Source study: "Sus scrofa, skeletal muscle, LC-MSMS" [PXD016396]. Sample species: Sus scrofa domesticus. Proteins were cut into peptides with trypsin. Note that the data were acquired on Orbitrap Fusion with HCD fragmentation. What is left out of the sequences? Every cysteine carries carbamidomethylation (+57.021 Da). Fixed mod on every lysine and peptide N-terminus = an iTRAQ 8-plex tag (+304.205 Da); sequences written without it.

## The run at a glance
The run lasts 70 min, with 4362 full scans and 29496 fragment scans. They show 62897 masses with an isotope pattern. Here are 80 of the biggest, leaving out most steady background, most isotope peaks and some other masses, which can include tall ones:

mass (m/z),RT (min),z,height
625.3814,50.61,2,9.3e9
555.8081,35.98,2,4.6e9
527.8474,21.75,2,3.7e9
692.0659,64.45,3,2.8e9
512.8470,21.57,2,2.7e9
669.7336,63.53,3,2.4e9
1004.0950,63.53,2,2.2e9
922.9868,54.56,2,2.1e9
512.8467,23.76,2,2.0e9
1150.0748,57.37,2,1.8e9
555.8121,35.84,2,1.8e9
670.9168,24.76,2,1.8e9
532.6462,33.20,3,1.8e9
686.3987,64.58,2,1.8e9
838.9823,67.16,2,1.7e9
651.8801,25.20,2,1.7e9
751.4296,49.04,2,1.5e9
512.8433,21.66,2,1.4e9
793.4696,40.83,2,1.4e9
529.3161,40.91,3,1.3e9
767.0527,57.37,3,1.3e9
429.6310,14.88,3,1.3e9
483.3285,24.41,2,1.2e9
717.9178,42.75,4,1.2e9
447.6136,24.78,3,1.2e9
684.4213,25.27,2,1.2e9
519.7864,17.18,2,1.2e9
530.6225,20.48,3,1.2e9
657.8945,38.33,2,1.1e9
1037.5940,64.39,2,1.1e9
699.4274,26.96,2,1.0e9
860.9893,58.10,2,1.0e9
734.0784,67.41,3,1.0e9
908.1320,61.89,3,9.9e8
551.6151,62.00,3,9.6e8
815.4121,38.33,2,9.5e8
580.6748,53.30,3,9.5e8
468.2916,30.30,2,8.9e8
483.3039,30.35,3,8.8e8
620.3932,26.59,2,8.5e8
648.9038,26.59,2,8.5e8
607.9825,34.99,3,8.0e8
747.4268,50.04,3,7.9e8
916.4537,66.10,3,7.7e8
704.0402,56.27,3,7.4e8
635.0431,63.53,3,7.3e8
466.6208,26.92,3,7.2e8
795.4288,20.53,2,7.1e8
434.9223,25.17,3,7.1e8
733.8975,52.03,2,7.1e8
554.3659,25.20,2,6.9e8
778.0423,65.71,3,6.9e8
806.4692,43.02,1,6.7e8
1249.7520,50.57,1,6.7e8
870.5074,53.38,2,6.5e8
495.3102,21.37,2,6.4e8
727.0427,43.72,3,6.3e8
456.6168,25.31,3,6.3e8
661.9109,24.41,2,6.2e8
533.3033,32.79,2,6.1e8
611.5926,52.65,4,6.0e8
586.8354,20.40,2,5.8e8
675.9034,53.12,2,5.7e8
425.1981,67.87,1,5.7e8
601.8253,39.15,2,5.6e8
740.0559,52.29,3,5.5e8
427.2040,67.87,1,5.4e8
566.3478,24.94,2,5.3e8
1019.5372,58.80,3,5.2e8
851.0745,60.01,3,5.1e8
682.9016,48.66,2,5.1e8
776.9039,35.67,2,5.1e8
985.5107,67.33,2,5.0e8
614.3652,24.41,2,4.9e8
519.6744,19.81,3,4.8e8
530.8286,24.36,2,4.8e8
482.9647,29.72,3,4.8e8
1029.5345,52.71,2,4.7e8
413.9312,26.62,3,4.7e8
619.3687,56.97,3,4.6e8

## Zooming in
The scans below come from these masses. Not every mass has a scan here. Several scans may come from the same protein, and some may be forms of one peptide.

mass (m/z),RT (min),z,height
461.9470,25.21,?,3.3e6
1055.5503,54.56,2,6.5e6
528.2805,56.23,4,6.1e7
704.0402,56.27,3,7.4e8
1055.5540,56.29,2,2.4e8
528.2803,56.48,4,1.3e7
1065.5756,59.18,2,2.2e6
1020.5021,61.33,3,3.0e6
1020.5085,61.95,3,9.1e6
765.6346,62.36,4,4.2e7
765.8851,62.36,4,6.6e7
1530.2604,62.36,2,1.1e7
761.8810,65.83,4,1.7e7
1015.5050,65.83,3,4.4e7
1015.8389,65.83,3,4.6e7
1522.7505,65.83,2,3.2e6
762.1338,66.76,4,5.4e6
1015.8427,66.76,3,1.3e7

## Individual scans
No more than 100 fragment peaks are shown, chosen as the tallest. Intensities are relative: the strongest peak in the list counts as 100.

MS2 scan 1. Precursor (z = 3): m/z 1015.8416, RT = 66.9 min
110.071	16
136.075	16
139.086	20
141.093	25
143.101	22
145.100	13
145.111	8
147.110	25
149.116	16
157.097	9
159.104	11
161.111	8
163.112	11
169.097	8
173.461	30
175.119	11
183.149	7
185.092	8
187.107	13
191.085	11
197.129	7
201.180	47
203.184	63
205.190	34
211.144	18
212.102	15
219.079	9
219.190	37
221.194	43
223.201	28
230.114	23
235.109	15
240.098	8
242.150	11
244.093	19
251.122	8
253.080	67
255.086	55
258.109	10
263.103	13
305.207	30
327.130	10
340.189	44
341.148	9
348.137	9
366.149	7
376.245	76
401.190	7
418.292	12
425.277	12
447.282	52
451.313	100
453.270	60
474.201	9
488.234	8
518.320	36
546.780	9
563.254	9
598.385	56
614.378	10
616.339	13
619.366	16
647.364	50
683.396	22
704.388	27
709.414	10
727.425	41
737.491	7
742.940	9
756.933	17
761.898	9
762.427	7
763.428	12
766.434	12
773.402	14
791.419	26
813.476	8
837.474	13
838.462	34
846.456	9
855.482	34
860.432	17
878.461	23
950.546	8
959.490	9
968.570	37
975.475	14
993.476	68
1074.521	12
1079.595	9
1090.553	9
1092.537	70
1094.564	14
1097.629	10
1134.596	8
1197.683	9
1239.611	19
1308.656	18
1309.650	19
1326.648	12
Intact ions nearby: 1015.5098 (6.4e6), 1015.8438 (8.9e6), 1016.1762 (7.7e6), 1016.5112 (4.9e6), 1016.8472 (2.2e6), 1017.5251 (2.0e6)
Ranking:
#1 AAAEGSSN(deam)VFSMFDQTQIQEFK isolated at M+1, probability 90%
From: Myosin light chain phosphorylatable fast skeletal muscle protein (Mylpf, Q19AA7)
Fragment annotation:
| m/z | ion |
|---|---|
| 451.313 | y1 |
| 598.385 | y2 |
| 727.425 | y3 |
| 855.482 | y4 |
| 968.570 | y5 |
| 1197.683 | y7 |
| 376.245 | b1 |
| 447.282 | b2 |
| 518.320 | b3 |
| 647.364 | b4 |
| 704.388 | b5 |
| 791.419 | b6 |
| 878.461 | b7 |
| 993.476 | b8 |
| 1092.537 | b9 |
| 1239.611 | b10 |
| 1326.648 | b11 |
| 709.414 | y3-H2O |
| 837.474 | y4-H2O |
| 838.462 | y4-NH3 |
| 950.546 | y5-H2O |
| 1079.595 | y6-NH3 |
| 773.402 | b6-H2O |
| 860.432 | b7-H2O |
| 975.475 | b8-H2O |
| 1074.521 | b9-H2O |
| 1308.656 | b11-H2O |
| 619.366 | a4 |
| 191.085 | int(SM-CO) |
| 212.102 | int(QT-H2O) |
| 219.079 | int(SM) |
| 230.114 | int(QT) |
| 235.109 | int(FS) |
| 240.098 | int(QE-H2O) |
| 242.150 | int(QI) |
| 244.093 | int(DQ) |
| 258.109 | int(QE) |
| 263.103 | int(FD) |
| 348.137 | int(FSM-H2O) |
| 366.149 | int(FSM) |
| 1309.650 | b11-H2O iso1 |

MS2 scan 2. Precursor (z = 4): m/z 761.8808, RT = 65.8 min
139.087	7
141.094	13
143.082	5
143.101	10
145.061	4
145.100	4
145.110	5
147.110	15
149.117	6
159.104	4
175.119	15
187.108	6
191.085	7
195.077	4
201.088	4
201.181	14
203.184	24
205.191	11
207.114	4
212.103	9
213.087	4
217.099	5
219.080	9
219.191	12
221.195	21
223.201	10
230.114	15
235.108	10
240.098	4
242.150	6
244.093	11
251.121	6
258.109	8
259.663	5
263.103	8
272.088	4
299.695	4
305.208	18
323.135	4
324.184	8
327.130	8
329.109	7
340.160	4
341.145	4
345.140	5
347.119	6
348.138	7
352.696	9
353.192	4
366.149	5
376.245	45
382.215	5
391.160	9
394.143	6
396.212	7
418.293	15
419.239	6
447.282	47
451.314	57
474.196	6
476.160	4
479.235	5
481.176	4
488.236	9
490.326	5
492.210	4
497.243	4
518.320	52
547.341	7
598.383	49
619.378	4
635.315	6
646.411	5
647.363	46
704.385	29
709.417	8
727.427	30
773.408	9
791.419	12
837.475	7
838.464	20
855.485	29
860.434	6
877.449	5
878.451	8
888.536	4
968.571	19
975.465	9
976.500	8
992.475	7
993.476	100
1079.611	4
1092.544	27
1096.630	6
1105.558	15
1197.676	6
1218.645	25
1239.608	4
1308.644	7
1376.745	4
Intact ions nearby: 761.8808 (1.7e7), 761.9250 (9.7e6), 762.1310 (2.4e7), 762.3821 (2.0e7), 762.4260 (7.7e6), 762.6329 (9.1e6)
Ranking:
#1 AAAEGSSN(deam)VFSMFDQTQIQEFK, probability 99%
From: Myosin light chain phosphorylatable fast skeletal muscle protein (Mylpf, Q19AA7)
Fragment annotation:
| m/z | ion |
|---|---|
| 451.314 | y1 |
| 598.383 | y2 |
| 299.695 | y2++ |
| 727.427 | y3 |
| 855.485 | y4 |
| 968.571 | y5 |
| 1096.630 | y6 |
| 1197.676 | y7 |
| 376.245 | b1 |
| 447.282 | b2 |
| 518.320 | b3 |
| 647.363 | b4 |
| 704.385 | b5 |
| 791.419 | b6 |
| 878.451 | b7 |
| 993.476 | b8 |
| 1092.544 | b9 |
| 1239.608 | b10 |
| 709.417 | y3-H2O |
| 837.475 | y4-H2O |
| 838.464 | y4-NH3 |
| 419.239 | y4-H2O++ |
| 1079.611 | y6-NH3 |
| 773.408 | b6-H2O |
| 860.434 | b7-H2O |
| 975.465 | b8-H2O |
| 1308.644 | b11-H2O |
| 490.326 | a3 |
| 143.082 | int(AA) |
| 145.061 | int(GS) |
| 191.085 | int(SM-CO) |
| 201.088 | int(AE) |
| 207.114 | int(FS-CO) |
| 212.103 | int(QT-H2O) |
| 217.099 | int(FS-H2O) |
| 219.080 | int(SM) |
| 230.114 | int(QT) |
| 235.108 | int(FS) |
| 240.098 | int(QE-H2O) |
| 242.150 | int(QI) |
| 244.093 | int(DQ) |
| 258.109 | int(QE) |
| 263.103 | int(FD) |
| 327.130 | int(DQT-H2O) |
| 345.140 | int(DQT) |
| 347.119 | int(GSSN(deam)) |
| 348.138 | int(FSM-H2O) |
| 366.149 | int(FSM) |
| 391.160 | int(FDQ) |
| 394.143 | int(MFD) |
| 481.176 | int(SMFD) |
| 492.210 | int(FDQT) |

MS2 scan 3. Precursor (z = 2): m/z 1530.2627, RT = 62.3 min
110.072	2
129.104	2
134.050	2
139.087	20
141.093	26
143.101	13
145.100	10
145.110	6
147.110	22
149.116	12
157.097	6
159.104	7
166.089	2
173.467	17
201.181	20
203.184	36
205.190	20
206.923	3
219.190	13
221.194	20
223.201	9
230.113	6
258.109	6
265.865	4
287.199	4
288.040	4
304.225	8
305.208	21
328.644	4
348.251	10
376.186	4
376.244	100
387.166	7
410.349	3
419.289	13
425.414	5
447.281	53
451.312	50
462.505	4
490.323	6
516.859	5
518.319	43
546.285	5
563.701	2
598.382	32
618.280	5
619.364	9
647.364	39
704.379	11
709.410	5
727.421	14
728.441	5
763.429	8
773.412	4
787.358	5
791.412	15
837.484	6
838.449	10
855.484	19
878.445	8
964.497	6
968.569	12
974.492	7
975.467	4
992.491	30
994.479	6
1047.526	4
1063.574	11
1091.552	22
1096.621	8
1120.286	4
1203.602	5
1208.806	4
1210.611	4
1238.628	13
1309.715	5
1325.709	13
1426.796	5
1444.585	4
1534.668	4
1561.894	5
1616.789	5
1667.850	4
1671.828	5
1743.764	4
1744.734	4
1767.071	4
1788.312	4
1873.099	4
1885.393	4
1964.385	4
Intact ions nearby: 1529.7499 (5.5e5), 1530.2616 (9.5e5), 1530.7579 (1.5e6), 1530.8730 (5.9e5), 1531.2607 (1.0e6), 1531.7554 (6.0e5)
Relative to scan 2, the neutral mass is about 15.02 Da heavier. The peaks in common include that scan's b6, b7, y1, y2, y3, y4, y5 and y6.
Ranking:
#1 AAAEGSSNVFSM(ox)FDQTQIQEFK, probability 99%
From: Myosin light chain phosphorylatable fast skeletal muscle protein (Mylpf, Q19AA7)
Fragment annotation:
| m/z | ion |
|---|---|
| 451.312 | y1 |
| 598.382 | y2 |
| 727.421 | y3 |
| 855.484 | y4 |
| 968.569 | y5 |
| 1096.621 | y6 |
| 1325.709 | y8 |
| 376.244 | b1 |
| 447.281 | b2 |
| 518.319 | b3 |
| 647.364 | b4 |
| 704.379 | b5 |
| 791.412 | b6 |
| 878.445 | b7 |
| 992.491 | b8 |
| 1091.552 | b9 |
| 1238.628 | b10 |
| 709.410 | y3-H2O |
| 837.484 | y4-H2O |
| 838.449 | y4-NH3 |
| 773.412 | b6-H2O |
| 974.492 | b8-H2O |
| 975.467 | b8-NH3 |
| 348.251 | a1 |
| 419.289 | a2 |
| 490.323 | a3 |
| 619.364 | a4 |
| 964.497 | a8 |
| 230.113 | int(QT) |
| 305.208 | cleaved tag |

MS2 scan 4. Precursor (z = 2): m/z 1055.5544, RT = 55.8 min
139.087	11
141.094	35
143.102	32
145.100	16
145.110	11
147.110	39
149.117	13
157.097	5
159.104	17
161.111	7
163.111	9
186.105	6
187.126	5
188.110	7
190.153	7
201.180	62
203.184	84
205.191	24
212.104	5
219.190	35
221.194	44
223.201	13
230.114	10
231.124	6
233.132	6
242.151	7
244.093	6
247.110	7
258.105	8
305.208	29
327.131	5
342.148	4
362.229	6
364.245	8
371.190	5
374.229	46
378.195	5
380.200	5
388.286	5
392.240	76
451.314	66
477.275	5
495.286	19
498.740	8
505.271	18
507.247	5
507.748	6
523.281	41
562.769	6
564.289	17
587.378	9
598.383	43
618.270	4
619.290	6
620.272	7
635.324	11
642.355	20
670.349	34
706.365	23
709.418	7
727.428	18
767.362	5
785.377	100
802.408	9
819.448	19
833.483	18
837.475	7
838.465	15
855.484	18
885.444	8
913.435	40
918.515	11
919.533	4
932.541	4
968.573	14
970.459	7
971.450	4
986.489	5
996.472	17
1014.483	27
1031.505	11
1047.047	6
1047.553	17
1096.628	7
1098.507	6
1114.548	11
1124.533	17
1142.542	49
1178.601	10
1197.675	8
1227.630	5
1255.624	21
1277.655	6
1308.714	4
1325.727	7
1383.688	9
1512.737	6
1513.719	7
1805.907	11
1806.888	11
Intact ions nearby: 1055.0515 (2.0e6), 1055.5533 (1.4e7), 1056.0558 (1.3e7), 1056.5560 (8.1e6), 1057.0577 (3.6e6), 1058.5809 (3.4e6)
Relative to scan 2, this peptide measures about 934.40 Da lighter. The peaks in common include that scan's y1, y2, y3, y4, y5, y6 and y7.
Ranking:
#1 SMFDQTQIQEFK, probability 99%
From: Myosin light chain phosphorylatable fast skeletal muscle protein (Mylpf, Q19AA7)
Fragment annotation:
| m/z | ion |
|---|---|
| 451.314 | y1 |
| 598.383 | y2 |
| 727.428 | y3 |
| 855.484 | y4 |
| 968.573 | y5 |
| 1096.628 | y6 |
| 1197.675 | y7 |
| 1325.727 | y8 |
| 392.240 | b1 |
| 523.281 | b2 |
| 670.349 | b3 |
| 785.377 | b4 |
| 913.435 | b5 |
| 1014.483 | b6 |
| 1142.542 | b7 |
| 1255.624 | b8 |
| 1383.688 | b9 |
| 1512.737 | b10 |
| 709.418 | y3-H2O |
| 837.475 | y4-H2O |
| 838.465 | y4-NH3 |
| 1308.714 | y8-NH3 |
| 505.271 | b2-H2O |
| 767.362 | b4-H2O |
| 996.472 | b6-H2O |
| 1124.533 | b7-H2O |
| 364.245 | a1 |
| 495.286 | a2 |
| 642.355 | a3 |
| 885.444 | a5 |
| 986.489 | a6 |
| 1114.548 | a7 |
| 1227.630 | a8 |
| 1047.047 | prec-NH3++ |
| 212.104 | int(QT-H2O) |
| 230.114 | int(QT) |
| 242.151 | int(QI) |
| 244.093 | int(DQ) |
| 258.105 | int(QE) |
| 371.190 | int(IQE) |

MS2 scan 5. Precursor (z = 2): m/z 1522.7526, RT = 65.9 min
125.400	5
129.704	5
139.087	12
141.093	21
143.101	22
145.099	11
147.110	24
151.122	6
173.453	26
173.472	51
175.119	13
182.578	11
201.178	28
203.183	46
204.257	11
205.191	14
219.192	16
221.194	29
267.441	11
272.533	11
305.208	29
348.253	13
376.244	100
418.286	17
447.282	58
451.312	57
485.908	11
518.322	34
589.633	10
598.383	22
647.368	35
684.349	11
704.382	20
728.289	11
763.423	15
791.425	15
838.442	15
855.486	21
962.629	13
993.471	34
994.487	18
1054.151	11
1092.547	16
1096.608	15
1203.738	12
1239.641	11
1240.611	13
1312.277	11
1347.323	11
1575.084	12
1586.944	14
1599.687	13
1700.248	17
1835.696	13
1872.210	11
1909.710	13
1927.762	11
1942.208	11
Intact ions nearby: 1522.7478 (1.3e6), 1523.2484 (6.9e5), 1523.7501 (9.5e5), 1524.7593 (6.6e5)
The same neutral mass as scan 2, in a different charge state and at about the same time. Shared peaks include scan 2's b5, b6, b8, b9, y1, y2, y4 and y6.
Ranking:
#1 AAAEGSSN(deam)VFSMFDQTQIQEFK, probability 90%
From: Myosin light chain phosphorylatable fast skeletal muscle protein (Mylpf, Q19AA7)
Fragment annotation:
| m/z | ion |
|---|---|
| 451.312 | y1 |
| 598.383 | y2 |
| 855.486 | y4 |
| 1096.608 | y6 |
| 376.244 | b1 |
| 447.282 | b2 |
| 518.322 | b3 |
| 647.368 | b4 |
| 704.382 | b5 |
| 791.425 | b6 |
| 993.471 | b8 |
| 1092.547 | b9 |
| 838.442 | y4-NH3 |
| 348.253 | a1 |
| 763.423 | a6 |

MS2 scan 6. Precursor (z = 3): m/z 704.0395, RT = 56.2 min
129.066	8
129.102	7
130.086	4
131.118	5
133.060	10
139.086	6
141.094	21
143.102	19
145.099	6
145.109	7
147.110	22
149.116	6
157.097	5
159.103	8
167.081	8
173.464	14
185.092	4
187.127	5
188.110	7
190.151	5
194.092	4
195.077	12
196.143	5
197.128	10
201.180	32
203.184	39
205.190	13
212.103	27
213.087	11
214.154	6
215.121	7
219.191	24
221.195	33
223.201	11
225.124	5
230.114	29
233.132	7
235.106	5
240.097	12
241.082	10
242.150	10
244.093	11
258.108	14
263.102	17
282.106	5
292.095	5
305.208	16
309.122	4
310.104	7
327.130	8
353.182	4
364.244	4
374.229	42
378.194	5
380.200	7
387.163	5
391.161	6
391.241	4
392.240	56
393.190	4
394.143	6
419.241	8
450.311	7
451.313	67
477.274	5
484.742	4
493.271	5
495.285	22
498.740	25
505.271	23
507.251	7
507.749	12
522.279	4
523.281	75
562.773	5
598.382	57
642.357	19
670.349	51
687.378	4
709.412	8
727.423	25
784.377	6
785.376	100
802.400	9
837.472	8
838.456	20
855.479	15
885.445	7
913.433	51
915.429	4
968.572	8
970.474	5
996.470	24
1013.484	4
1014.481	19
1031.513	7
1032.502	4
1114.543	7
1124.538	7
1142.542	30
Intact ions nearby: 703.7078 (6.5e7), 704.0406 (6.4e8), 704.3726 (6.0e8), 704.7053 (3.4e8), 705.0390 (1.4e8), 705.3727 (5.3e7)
The same neutral mass as scan 4, at another charge and at about the same time. Recurring here: scan 4's b5, b6, b7, y1, y2, y3, y4 and y5.
Ranking:
#1 SMFDQTQIQEFK, probability 99%
From: Myosin light chain phosphorylatable fast skeletal muscle protein (Mylpf, Q19AA7)
Fragment annotation:
| m/z | ion |
|---|---|
| 451.313 | y1 |
| 598.382 | y2 |
| 727.423 | y3 |
| 855.479 | y4 |
| 968.572 | y5 |
| 392.240 | b1 |
| 523.281 | b2 |
| 670.349 | b3 |
| 785.376 | b4 |
| 913.433 | b5 |
| 1014.481 | b6 |
| 1142.542 | b7 |
| 709.412 | y3-H2O |
| 837.472 | y4-H2O |
| 838.456 | y4-NH3 |
| 419.241 | y4-H2O++ |
| 505.271 | b2-H2O |
| 996.470 | b6-H2O |
| 364.244 | a1 |
| 495.285 | a2 |
| 642.357 | a3 |
| 1114.543 | a7 |
| 214.154 | int(QI-CO) |
| 235.106 | int(FD-CO) |
| 240.097 | int(QE-H2O) |
| 242.150 | int(QI) |
| 244.093 | int(DQ) |
| 258.108 | int(QE) |
| 263.102 | int(FD) |
| 391.161 | int(FDQ) |
| 394.143 | int(MFD) |

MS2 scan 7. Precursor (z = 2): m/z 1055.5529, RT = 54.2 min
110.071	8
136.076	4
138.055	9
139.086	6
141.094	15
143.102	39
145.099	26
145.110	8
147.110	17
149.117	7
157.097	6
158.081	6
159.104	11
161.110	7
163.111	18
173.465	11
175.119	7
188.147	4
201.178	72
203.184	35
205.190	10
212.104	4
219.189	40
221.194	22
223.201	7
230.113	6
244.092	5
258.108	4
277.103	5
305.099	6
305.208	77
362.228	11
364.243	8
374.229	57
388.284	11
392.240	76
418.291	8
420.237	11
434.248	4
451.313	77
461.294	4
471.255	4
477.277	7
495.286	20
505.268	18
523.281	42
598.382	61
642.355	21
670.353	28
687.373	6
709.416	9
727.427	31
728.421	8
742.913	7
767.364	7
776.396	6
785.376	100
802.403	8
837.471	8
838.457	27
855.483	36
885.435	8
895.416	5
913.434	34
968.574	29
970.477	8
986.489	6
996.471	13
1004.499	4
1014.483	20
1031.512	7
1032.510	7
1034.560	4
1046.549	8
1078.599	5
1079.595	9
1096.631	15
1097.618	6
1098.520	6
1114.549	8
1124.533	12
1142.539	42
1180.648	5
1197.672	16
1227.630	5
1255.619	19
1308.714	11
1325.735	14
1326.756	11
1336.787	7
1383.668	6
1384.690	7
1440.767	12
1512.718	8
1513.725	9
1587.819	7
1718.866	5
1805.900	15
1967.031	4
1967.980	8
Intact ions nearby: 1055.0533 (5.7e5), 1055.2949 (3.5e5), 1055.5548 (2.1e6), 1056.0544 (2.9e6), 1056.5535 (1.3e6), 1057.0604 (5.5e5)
Same precursor as scan 4, but 2 min earlier. Shared peaks include that scan's y1, y2, y3, y4, y5, y6, y7 and y8.
Ranking:
#1 SMFDQTQIQEFK, probability 99%
From: Myosin light chain phosphorylatable fast skeletal muscle protein (Mylpf, Q19AA7)
Fragment annotation:
| m/z | ion |
|---|---|
| 451.313 | y1 |
| 598.382 | y2 |
| 727.427 | y3 |
| 855.483 | y4 |
| 968.574 | y5 |
| 1096.631 | y6 |
| 1197.672 | y7 |
| 1325.735 | y8 |
| 1440.767 | y9 |
| 1587.819 | y10 |
| 1718.866 | y11 |
| 392.240 | b1 |
| 523.281 | b2 |
| 670.353 | b3 |
| 785.376 | b4 |
| 913.434 | b5 |
| 1014.483 | b6 |
| 1142.539 | b7 |
| 1255.619 | b8 |
| 1383.668 | b9 |
| 1512.718 | b10 |
| 709.416 | y3-H2O |
| 837.471 | y4-H2O |
| 838.457 | y4-NH3 |
| 1078.599 | y6-H2O |
| 1079.595 | y6-NH3 |
| 1180.648 | y7-NH3 |
| 1308.714 | y8-NH3 |
| 505.268 | b2-H2O |
| 767.364 | b4-H2O |
| 895.416 | b5-H2O |
| 996.471 | b6-H2O |
| 1124.533 | b7-H2O |
| 364.243 | a1 |
| 495.286 | a2 |
| 642.355 | a3 |
| 885.435 | a5 |
| 986.489 | a6 |
| 1114.549 | a7 |
| 1227.630 | a8 |
| 1046.549 | prec-H2O++ |
| 212.104 | int(QT-H2O) |
| 230.113 | int(QT) |
| 244.092 | int(DQ) |
| 258.108 | int(QE) |
| 471.255 | int(QTQI) |
| 1513.725 | b10 iso1 |

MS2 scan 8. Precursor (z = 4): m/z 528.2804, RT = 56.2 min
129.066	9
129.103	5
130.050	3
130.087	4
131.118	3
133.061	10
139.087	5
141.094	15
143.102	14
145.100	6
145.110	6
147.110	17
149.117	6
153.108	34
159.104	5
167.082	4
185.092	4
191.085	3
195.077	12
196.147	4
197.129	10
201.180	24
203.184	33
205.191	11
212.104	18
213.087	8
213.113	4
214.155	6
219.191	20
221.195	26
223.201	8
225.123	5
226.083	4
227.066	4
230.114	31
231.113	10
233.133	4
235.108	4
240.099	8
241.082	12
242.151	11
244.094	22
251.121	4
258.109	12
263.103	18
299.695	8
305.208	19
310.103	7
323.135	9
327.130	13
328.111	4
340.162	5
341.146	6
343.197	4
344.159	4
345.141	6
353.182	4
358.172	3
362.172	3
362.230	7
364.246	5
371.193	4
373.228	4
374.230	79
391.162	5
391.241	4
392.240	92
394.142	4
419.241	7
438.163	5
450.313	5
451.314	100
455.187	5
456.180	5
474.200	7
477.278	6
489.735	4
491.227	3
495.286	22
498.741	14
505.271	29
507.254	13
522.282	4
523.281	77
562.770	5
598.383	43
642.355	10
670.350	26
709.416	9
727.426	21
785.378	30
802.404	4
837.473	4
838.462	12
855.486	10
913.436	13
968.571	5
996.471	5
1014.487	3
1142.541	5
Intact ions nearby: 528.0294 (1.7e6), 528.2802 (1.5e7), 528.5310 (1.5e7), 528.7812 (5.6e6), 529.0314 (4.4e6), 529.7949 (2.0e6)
The same neutral mass as scan 7, in a different charge state, but 2 min later. Shared peaks include that scan's b5, b6, b7, y1, y2, y3, y4 and y5.
Ranking:
#1 SMFDQTQIQEFK, probability 99%
From: Myosin light chain phosphorylatable fast skeletal muscle protein (Mylpf, Q19AA7)
Fragment annotation:
| m/z | ion |
|---|---|
| 451.314 | y1 |
| 598.383 | y2 |
| 299.695 | y2++ |
| 727.426 | y3 |
| 855.486 | y4 |
| 968.571 | y5 |
| 392.240 | b1 |
| 523.281 | b2 |
| 670.350 | b3 |
| 785.378 | b4 |
| 913.436 | b5 |
| 1014.487 | b6 |
| 1142.541 | b7 |
| 709.416 | y3-H2O |
| 837.473 | y4-H2O |
| 838.462 | y4-NH3 |
| 419.241 | y4-H2O++ |
| 505.271 | b2-H2O |
| 996.471 | b6-H2O |
| 364.246 | a1 |
| 495.286 | a2 |
| 642.355 | a3 |
| 212.104 | int(QT-H2O) |
| 214.155 | int(QI-CO) |
| 230.114 | int(QT) |
| 235.108 | int(FD-CO) |
| 240.099 | int(QE-H2O) |
| 242.151 | int(QI) |
| 244.094 | int(DQ) |
| 258.109 | int(QE) |
| 263.103 | int(FD) |
| 327.130 | int(DQT-H2O) |
| 340.162 | int(QTQ-H2O) |
| 343.197 | int(TQI) |
| 345.141 | int(DQT) |
| 353.182 | int(IQE-H2O) |
| 358.172 | int(QTQ) |
| 371.193 | int(IQE) |
| 391.162 | int(FDQ) |
| 394.142 | int(MFD) |

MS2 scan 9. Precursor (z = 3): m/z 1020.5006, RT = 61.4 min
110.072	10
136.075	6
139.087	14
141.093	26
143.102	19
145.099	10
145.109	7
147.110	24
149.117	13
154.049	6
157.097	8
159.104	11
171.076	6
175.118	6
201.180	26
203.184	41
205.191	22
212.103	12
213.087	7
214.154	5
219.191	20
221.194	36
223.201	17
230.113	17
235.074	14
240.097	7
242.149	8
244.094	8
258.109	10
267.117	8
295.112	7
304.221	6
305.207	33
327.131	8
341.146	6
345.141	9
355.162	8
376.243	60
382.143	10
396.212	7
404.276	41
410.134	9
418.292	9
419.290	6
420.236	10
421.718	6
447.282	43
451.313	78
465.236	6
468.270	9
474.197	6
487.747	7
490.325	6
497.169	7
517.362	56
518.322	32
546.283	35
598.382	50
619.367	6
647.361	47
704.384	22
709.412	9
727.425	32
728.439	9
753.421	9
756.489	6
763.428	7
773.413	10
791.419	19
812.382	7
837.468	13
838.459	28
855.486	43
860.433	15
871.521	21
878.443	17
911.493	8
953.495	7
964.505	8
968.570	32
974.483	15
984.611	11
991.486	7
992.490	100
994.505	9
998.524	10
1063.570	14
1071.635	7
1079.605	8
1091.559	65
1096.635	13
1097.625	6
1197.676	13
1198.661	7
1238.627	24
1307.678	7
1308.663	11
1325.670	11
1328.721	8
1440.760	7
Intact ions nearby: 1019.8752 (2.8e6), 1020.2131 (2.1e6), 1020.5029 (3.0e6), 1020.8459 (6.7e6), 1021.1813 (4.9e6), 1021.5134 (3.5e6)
Same neutral mass as scan 3, in a different charge state. Shared peaks include that scan's b9, b10, y1, y2, y3, y4, y5 and y6.
Ranking:
#1 AAAEGSSNVFSM(ox)FDQTQIQEFK, probability 99%
From: Myosin light chain phosphorylatable fast skeletal muscle protein (Mylpf, Q19AA7)
Fragment annotation:
| m/z | ion |
|---|---|
| 451.313 | y1 |
| 598.382 | y2 |
| 727.425 | y3 |
| 855.486 | y4 |
| 968.570 | y5 |
| 1096.635 | y6 |
| 1197.676 | y7 |
| 1440.760 | y9 |
| 376.243 | b1 |
| 447.282 | b2 |
| 518.322 | b3 |
| 647.361 | b4 |
| 704.384 | b5 |
| 791.419 | b6 |
| 878.443 | b7 |
| 992.490 | b8 |
| 1091.559 | b9 |
| 1238.627 | b10 |
| 1325.670 | b11 |
| 709.412 | y3-H2O |
| 837.468 | y4-H2O |
| 838.459 | y4-NH3 |
| 1079.605 | y6-NH3 |
| 773.413 | b6-H2O |
| 860.433 | b7-H2O |
| 974.483 | b8-H2O |
| 419.290 | a2 |
| 490.325 | a3 |
| 619.367 | a4 |
| 1063.570 | a9 |
| 212.103 | int(QT-H2O) |
| 214.154 | int(QI-CO) |
| 230.113 | int(QT) |
| 235.074 | int(SM(ox)) |
| 240.097 | int(QE-H2O) |
| 242.149 | int(QI) |
| 244.094 | int(DQ) |
| 258.109 | int(QE) |
| 267.117 | int(M(ox)F-CO) |
| 295.112 | int(M(ox)F) |
| 327.131 | int(DQT-H2O) |
| 345.141 | int(DQT) |
| 382.143 | int(FSM(ox)) |
| 410.134 | int(M(ox)FD) |
| 497.169 | int(SM(ox)FD) |

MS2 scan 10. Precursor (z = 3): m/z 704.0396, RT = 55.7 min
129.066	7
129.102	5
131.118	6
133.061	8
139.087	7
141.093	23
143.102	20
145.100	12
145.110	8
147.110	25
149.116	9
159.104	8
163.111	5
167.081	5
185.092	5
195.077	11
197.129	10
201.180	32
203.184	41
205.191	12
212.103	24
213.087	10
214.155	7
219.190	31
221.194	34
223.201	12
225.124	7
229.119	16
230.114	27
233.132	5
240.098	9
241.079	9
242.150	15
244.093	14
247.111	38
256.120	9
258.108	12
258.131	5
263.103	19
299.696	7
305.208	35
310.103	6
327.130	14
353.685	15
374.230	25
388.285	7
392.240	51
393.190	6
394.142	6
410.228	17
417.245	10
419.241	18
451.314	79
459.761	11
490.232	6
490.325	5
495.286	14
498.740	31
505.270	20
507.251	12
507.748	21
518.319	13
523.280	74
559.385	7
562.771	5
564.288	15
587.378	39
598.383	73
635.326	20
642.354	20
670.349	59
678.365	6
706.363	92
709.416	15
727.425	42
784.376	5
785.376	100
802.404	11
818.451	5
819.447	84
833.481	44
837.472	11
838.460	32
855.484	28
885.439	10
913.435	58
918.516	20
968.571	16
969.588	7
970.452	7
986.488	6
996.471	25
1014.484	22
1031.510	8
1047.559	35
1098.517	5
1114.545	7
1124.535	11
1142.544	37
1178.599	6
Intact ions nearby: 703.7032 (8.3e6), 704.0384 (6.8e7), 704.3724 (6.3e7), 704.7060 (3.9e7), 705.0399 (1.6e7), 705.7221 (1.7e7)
The same precursor as scan 6 and at about the same time. Recurring here: scan 6's b5, b6, b7, y1, y2, y3, y4 and y5.
Ranking:
#1 SMFDQTQIQEFK, probability 99%
From: Myosin light chain phosphorylatable fast skeletal muscle protein (Mylpf, Q19AA7)
Fragment annotation:
| m/z | ion |
|---|---|
| 451.314 | y1 |
| 598.383 | y2 |
| 299.696 | y2++ |
| 727.425 | y3 |
| 855.484 | y4 |
| 968.571 | y5 |
| 392.240 | b1 |
| 523.280 | b2 |
| 670.349 | b3 |
| 785.376 | b4 |
| 913.435 | b5 |
| 1014.484 | b6 |
| 1142.544 | b7 |
| 709.416 | y3-H2O |
| 837.472 | y4-H2O |
| 838.460 | y4-NH3 |
| 419.241 | y4-H2O++ |
| 505.270 | b2-H2O |
| 996.471 | b6-H2O |
| 1124.535 | b7-H2O |
| 495.286 | a2 |
| 642.354 | a3 |
| 885.439 | a5 |
| 986.488 | a6 |
| 1114.545 | a7 |
| 394.142 | int(MFD) |

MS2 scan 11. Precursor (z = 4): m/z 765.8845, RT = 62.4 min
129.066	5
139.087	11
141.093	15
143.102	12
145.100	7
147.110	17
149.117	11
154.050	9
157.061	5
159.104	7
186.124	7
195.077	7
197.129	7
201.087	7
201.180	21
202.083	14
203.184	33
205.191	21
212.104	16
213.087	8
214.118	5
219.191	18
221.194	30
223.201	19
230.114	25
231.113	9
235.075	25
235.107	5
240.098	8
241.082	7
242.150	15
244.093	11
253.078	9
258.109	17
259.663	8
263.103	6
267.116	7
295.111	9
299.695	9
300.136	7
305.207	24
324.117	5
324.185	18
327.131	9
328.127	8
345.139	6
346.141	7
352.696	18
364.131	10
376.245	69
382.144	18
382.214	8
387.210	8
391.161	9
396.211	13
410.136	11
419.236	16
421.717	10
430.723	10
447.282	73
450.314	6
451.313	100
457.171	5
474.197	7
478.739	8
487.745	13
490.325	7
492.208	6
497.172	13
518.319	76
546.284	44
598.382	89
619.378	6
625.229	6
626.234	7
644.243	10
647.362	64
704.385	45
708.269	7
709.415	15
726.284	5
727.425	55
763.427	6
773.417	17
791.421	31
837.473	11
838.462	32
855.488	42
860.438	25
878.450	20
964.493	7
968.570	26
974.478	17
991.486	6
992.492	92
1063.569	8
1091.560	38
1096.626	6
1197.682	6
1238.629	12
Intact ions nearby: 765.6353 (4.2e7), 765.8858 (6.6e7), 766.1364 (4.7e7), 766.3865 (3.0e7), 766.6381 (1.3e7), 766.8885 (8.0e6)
Ranking:
#1 AAAEGSSNVFSM(ox)FDQTQIQEFK isolated at M+1, probability 98%
From: Myosin light chain phosphorylatable fast skeletal muscle protein (Mylpf, Q19AA7)
Fragment annotation:
| m/z | ion |
|---|---|
| 451.313 | y1 |
| 598.382 | y2 |
| 299.695 | y2++ |
| 727.425 | y3 |
| 855.488 | y4 |
| 968.570 | y5 |
| 1096.626 | y6 |
| 1197.682 | y7 |
| 376.245 | b1 |
| 447.282 | b2 |
| 518.319 | b3 |
| 647.362 | b4 |
| 704.385 | b5 |
| 791.421 | b6 |
| 878.450 | b7 |
| 992.492 | b8 |
| 1091.560 | b9 |
| 1238.629 | b10 |
| 709.415 | y3-H2O |
| 837.473 | y4-H2O |
| 838.462 | y4-NH3 |
| 419.236 | y4-H2O++ |
| 773.417 | b6-H2O |
| 860.438 | b7-H2O |
| 974.478 | b8-H2O |
| 490.325 | a3 |
| 763.427 | a6 |
| 964.493 | a8 |
| 1063.569 | a9 |
| 186.124 | int(NV-CO) |
| 201.087 | int(AE) |
| 202.083 | int(SN) |
| 212.104 | int(QT-H2O) |
| 214.118 | int(NV) |
| 230.114 | int(QT) |
| 235.075 | int(SM(ox)) |
| 235.107 | int(FS) |
| 240.098 | int(QE-H2O) |
| 242.150 | int(QI) |
| 244.093 | int(DQ) |
| 258.109 | int(QE) |
| 263.103 | int(FD) |
| 267.116 | int(M(ox)F-CO) |
| 295.111 | int(M(ox)F) |
| 327.131 | int(DQT-H2O) |
| 345.139 | int(DQT) |
| 364.131 | int(FSM(ox)-H2O) |
| 382.144 | int(FSM(ox)) |
| 391.161 | int(FDQ) |
| 410.136 | int(M(ox)FD) |
| 492.208 | int(FDQT) |
| 497.172 | int(SM(ox)FD) |

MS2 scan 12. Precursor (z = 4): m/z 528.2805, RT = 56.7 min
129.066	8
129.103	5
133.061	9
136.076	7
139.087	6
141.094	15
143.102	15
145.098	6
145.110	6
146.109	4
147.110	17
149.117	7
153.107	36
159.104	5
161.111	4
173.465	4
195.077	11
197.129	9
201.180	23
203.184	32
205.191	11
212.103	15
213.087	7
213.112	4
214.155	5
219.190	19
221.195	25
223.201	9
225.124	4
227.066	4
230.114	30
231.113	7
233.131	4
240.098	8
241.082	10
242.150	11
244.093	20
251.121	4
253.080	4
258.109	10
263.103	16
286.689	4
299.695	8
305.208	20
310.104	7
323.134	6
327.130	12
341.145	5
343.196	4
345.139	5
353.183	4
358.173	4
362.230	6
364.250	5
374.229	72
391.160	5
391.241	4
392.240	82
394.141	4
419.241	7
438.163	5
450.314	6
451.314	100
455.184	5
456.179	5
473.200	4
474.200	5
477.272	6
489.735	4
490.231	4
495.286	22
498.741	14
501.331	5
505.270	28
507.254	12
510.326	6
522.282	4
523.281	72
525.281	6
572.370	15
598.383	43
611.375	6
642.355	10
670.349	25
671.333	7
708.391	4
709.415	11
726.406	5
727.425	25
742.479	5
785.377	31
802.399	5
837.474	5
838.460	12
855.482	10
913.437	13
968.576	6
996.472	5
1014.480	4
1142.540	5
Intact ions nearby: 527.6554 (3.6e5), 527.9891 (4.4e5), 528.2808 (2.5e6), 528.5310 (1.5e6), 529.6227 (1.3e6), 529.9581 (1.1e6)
The same precursor as scan 8 and at about the same time. The peaks in common include that scan's b6, b7, y1, y2, y2++, y3, y4 and y5.
Ranking:
#1 SMFDQTQIQEFK, probability 99%
From: Myosin light chain phosphorylatable fast skeletal muscle protein (Mylpf, Q19AA7)
Fragment annotation:
| m/z | ion |
|---|---|
| 451.314 | y1 |
| 598.383 | y2 |
| 299.695 | y2++ |
| 727.425 | y3 |
| 855.482 | y4 |
| 968.576 | y5 |
| 392.240 | b1 |
| 523.281 | b2 |
| 670.349 | b3 |
| 785.377 | b4 |
| 913.437 | b5 |
| 1014.480 | b6 |
| 1142.540 | b7 |
| 709.415 | y3-H2O |
| 837.474 | y4-H2O |
| 838.460 | y4-NH3 |
| 419.241 | y4-H2O++ |
| 505.270 | b2-H2O |
| 996.472 | b6-H2O |
| 364.250 | a1 |
| 495.286 | a2 |
| 642.355 | a3 |
| 212.103 | int(QT-H2O) |
| 214.155 | int(QI-CO) |
| 230.114 | int(QT) |
| 240.098 | int(QE-H2O) |
| 242.150 | int(QI) |
| 244.093 | int(DQ) |
| 258.109 | int(QE) |
| 263.103 | int(FD) |
| 327.130 | int(DQT-H2O) |
| 343.196 | int(TQI) |
| 345.139 | int(DQT) |
| 358.173 | int(QTQ) |
| 391.160 | int(FDQ) |
| 394.141 | int(MFD) |
| 473.200 | int(DQTQ) |
| 305.208 | cleaved tag |

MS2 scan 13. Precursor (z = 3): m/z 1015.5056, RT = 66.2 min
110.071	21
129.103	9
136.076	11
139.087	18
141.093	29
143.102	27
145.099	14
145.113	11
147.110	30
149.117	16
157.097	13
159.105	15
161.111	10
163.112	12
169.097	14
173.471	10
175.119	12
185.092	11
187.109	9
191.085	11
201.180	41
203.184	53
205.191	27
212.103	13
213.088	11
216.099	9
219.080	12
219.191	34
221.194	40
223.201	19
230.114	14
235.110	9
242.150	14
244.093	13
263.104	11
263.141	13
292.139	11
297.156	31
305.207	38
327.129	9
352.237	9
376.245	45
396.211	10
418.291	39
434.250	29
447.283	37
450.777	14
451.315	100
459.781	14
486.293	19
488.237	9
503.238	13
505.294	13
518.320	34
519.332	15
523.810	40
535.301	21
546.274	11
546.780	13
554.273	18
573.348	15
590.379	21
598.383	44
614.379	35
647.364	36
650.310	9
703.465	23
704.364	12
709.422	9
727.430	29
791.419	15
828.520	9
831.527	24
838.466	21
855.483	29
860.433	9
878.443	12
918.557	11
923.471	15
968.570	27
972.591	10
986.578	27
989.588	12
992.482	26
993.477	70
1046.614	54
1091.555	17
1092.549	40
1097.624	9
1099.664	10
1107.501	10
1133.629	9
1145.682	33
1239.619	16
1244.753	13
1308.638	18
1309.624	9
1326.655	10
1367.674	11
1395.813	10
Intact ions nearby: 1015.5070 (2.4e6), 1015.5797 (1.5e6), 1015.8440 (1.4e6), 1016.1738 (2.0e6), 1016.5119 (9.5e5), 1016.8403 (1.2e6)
Same neutral mass as scan 2, at another charge and at about the same time. Shared peaks include scan 2's b8, b9, b10, y1, y2, y3, y4 and y5.
Ranking:
#1 AAAEGSSN(deam)VFSMFDQTQIQEFK, probability 99%
From: Myosin light chain phosphorylatable fast skeletal muscle protein (Mylpf, Q19AA7)
Fragment annotation:
| m/z | ion |
|---|---|
| 451.315 | y1 |
| 598.383 | y2 |
| 727.430 | y3 |
| 855.483 | y4 |
| 968.570 | y5 |
| 376.245 | b1 |
| 447.283 | b2 |
| 518.320 | b3 |
| 647.364 | b4 |
| 791.419 | b6 |
| 878.443 | b7 |
| 993.477 | b8 |
| 1092.549 | b9 |
| 1239.619 | b10 |
| 1326.655 | b11 |
| 709.422 | y3-H2O |
| 838.466 | y4-NH3 |
| 860.433 | b7-H2O |
| 1308.638 | b11-H2O |
| 1309.624 | b11-NH3 |

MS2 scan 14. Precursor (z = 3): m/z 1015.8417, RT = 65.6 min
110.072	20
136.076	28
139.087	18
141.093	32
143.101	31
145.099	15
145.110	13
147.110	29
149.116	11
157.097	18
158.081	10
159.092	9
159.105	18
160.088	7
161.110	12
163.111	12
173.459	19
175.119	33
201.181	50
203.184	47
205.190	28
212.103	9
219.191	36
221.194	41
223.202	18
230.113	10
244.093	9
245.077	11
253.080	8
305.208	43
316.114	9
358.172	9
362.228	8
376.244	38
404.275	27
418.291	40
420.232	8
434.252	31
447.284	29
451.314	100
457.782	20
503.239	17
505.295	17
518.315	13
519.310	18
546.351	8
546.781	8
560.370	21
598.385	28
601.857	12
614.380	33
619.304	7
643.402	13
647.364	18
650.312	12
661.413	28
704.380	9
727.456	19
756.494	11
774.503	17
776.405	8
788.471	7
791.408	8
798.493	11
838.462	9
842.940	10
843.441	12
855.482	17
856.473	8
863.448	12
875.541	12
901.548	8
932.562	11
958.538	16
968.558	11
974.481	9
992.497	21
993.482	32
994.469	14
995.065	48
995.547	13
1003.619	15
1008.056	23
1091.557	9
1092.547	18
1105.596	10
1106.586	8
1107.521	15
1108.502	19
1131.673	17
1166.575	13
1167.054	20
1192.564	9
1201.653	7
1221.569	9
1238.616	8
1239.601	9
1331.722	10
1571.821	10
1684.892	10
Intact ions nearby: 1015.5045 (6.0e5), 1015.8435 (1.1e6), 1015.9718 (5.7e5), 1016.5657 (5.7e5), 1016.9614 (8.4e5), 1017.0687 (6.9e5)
Ranking:
#1 AAAEGSSNVFSMFDQTQIQEFK isolated at M+2, probability 60%
#2 AAAEGSSN(deam)VFSMFDQTQIQEFK isolated at M+1, probability 20%
#3 AAAEGSSNVFSMFDQ(deam)TQIQEFK isolated at M+1, probability 10%
#4 AAAEGSSNVFSMFDQTQ(deam)IQEFK isolated at M+1, probability 10%
From: Myosin light chain phosphorylatable fast skeletal muscle protein (Mylpf, Q19AA7)
Fragment annotation (top candidate):
| m/z | ion |
|---|---|
| 451.314 | y1 |
| 598.385 | y2 |
| 855.482 | y4 |
| 968.558 | y5 |
| 376.244 | b1 |
| 447.284 | b2 |
| 518.315 | b3 |
| 647.364 | b4 |
| 704.380 | b5 |
| 791.408 | b6 |
| 992.497 | b8 |
| 1091.557 | b9 |
| 1238.616 | b10 |
| 838.462 | y4-NH3 |
| 974.481 | b8-H2O |
| 305.208 | cleaved tag |

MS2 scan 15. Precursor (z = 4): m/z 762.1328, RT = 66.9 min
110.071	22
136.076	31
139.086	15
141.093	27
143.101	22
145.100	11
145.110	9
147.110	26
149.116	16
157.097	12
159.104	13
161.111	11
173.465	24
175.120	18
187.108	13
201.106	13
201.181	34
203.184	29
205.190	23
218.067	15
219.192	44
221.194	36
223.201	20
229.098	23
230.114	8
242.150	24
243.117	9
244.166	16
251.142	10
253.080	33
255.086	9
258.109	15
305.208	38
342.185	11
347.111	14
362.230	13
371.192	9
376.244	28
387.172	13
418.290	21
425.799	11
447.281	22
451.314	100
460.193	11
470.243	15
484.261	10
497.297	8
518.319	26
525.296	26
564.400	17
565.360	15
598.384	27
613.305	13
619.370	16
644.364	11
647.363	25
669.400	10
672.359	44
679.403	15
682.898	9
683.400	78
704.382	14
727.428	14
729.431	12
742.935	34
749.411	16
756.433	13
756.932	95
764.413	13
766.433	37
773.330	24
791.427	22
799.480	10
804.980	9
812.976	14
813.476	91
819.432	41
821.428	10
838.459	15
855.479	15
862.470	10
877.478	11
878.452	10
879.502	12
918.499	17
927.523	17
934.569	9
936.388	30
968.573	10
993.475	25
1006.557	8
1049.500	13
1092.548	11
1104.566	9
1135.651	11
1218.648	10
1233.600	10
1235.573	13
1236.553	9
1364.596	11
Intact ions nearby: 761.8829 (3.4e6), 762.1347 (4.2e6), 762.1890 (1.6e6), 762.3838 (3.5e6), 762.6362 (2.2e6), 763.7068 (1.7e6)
Ranking:
#1 AAAEGSSN(deam)VFSMFDQTQIQEFK isolated at M+1, probability 90%
From: Myosin light chain phosphorylatable fast skeletal muscle protein (Mylpf, Q19AA7)
Fragment annotation:
| m/z | ion |
|---|---|
| 451.314 | y1 |
| 598.384 | y2 |
| 727.428 | y3 |
| 855.479 | y4 |
| 968.573 | y5 |
| 376.244 | b1 |
| 447.281 | b2 |
| 518.319 | b3 |
| 647.363 | b4 |
| 704.382 | b5 |
| 791.427 | b6 |
| 878.452 | b7 |
| 993.475 | b8 |
| 1092.548 | b9 |
| 838.459 | y4-NH3 |
| 619.370 | a4 |

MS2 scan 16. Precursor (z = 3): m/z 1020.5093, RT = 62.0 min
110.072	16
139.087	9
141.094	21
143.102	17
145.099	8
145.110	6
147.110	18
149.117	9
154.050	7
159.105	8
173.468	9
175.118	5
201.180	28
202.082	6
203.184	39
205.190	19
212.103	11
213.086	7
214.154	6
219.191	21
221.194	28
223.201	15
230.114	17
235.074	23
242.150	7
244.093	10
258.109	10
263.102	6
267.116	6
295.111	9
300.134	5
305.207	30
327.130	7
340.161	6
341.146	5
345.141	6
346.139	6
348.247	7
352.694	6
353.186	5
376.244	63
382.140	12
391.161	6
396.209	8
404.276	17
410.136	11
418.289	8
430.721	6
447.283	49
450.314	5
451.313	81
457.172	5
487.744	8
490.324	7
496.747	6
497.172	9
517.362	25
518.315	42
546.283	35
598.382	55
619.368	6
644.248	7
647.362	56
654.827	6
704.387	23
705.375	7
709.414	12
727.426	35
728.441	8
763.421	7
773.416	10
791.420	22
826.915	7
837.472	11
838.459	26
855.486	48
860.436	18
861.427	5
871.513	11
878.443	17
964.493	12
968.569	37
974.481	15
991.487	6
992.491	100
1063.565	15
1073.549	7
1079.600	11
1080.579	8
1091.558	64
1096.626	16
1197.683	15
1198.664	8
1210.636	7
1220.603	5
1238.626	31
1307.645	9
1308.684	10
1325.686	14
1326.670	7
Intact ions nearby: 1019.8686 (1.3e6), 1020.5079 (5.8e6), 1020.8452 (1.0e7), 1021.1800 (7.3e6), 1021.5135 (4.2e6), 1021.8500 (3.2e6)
The same neutral mass as scan 3, at another charge and at about the same time. The peaks in common include scan 3's b9, b10, y1, y2, y3, y4, y5 and y6.
Ranking:
#1 AAAEGSSNVFSM(ox)FDQTQIQEFK, probability 99%
From: Myosin light chain phosphorylatable fast skeletal muscle protein (Mylpf, Q19AA7)
Fragment annotation:
| m/z | ion |
|---|---|
| 451.313 | y1 |
| 598.382 | y2 |
| 727.426 | y3 |
| 855.486 | y4 |
| 968.569 | y5 |
| 1096.626 | y6 |
| 1197.683 | y7 |
| 376.244 | b1 |
| 447.283 | b2 |
| 518.315 | b3 |
| 647.362 | b4 |
| 704.387 | b5 |
| 791.420 | b6 |
| 878.443 | b7 |
| 992.491 | b8 |
| 1091.558 | b9 |
| 1238.626 | b10 |
| 1325.686 | b11 |
| 709.414 | y3-H2O |
| 837.472 | y4-H2O |
| 838.459 | y4-NH3 |
| 1079.600 | y6-NH3 |
| 1308.684 | y8-NH3 |
| 773.416 | b6-H2O |
| 860.436 | b7-H2O |
| 974.481 | b8-H2O |
| 1073.549 | b9-H2O |
| 1220.603 | b10-H2O |
| 1307.645 | b11-H2O |
| 490.324 | a3 |
| 619.368 | a4 |
| 763.421 | a6 |
| 964.493 | a8 |
| 1063.565 | a9 |
| 1210.636 | a10 |
| 202.082 | int(SN) |
| 212.103 | int(QT-H2O) |
| 214.154 | int(QI-CO) |
| 230.114 | int(QT) |
| 235.074 | int(SM(ox)) |
| 242.150 | int(QI) |
| 244.093 | int(DQ) |
| 258.109 | int(QE) |
| 263.102 | int(FD) |
| 267.116 | int(M(ox)F-CO) |
| 295.111 | int(M(ox)F) |
| 327.130 | int(DQT-H2O) |
| 345.141 | int(DQT) |
| 382.140 | int(FSM(ox)) |
| 391.161 | int(FDQ) |
| 410.136 | int(M(ox)FD) |

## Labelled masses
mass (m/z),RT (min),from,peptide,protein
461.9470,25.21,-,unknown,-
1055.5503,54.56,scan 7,SMFDQTQIQEFK,Mylpf
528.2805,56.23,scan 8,SMFDQTQIQEFK,Mylpf
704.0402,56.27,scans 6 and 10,SMFDQTQIQEFK,Mylpf
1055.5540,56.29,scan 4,SMFDQTQIQEFK,Mylpf
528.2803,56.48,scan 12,SMFDQTQIQEFK,Mylpf
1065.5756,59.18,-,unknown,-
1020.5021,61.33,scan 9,AAAEGSSNVFSM(ox)FDQTQIQEFK,Mylpf
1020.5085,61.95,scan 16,AAAEGSSNVFSM(ox)FDQTQIQEFK,Mylpf
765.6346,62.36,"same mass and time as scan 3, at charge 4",AAAEGSSNVFSM(ox)FDQTQIQEFK,Mylpf
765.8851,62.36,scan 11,AAAEGSSNVFSM(ox)FDQTQIQEFK isolated at M+1,Mylpf
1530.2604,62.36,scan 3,AAAEGSSNVFSM(ox)FDQTQIQEFK,Mylpf
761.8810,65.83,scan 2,AAAEGSSN(deam)VFSMFDQTQIQEFK,Mylpf
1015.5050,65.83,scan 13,AAAEGSSN(deam)VFSMFDQTQIQEFK,Mylpf
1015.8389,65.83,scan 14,AAAEGSSNVFSMFDQTQIQEFK isolated at M+2 (uncertain),Mylpf
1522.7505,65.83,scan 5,AAAEGSSN(deam)VFSMFDQTQIQEFK,Mylpf
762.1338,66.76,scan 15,AAAEGSSN(deam)VFSMFDQTQIQEFK isolated at M+1,Mylpf
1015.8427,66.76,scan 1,AAAEGSSN(deam)VFSMFDQTQIQEFK isolated at M+1,Mylpf

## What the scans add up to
- Scans 1, 2, 3, 4, 5, 6, 7, 8, 9, 10, 11, 12, 13, 14, 15 and 16: 2 peptides of Myosin light chain phosphorylatable fast skeletal muscle protein (Mylpf, Q19AA7). These scans cover residues 10-31 of its 169 residues.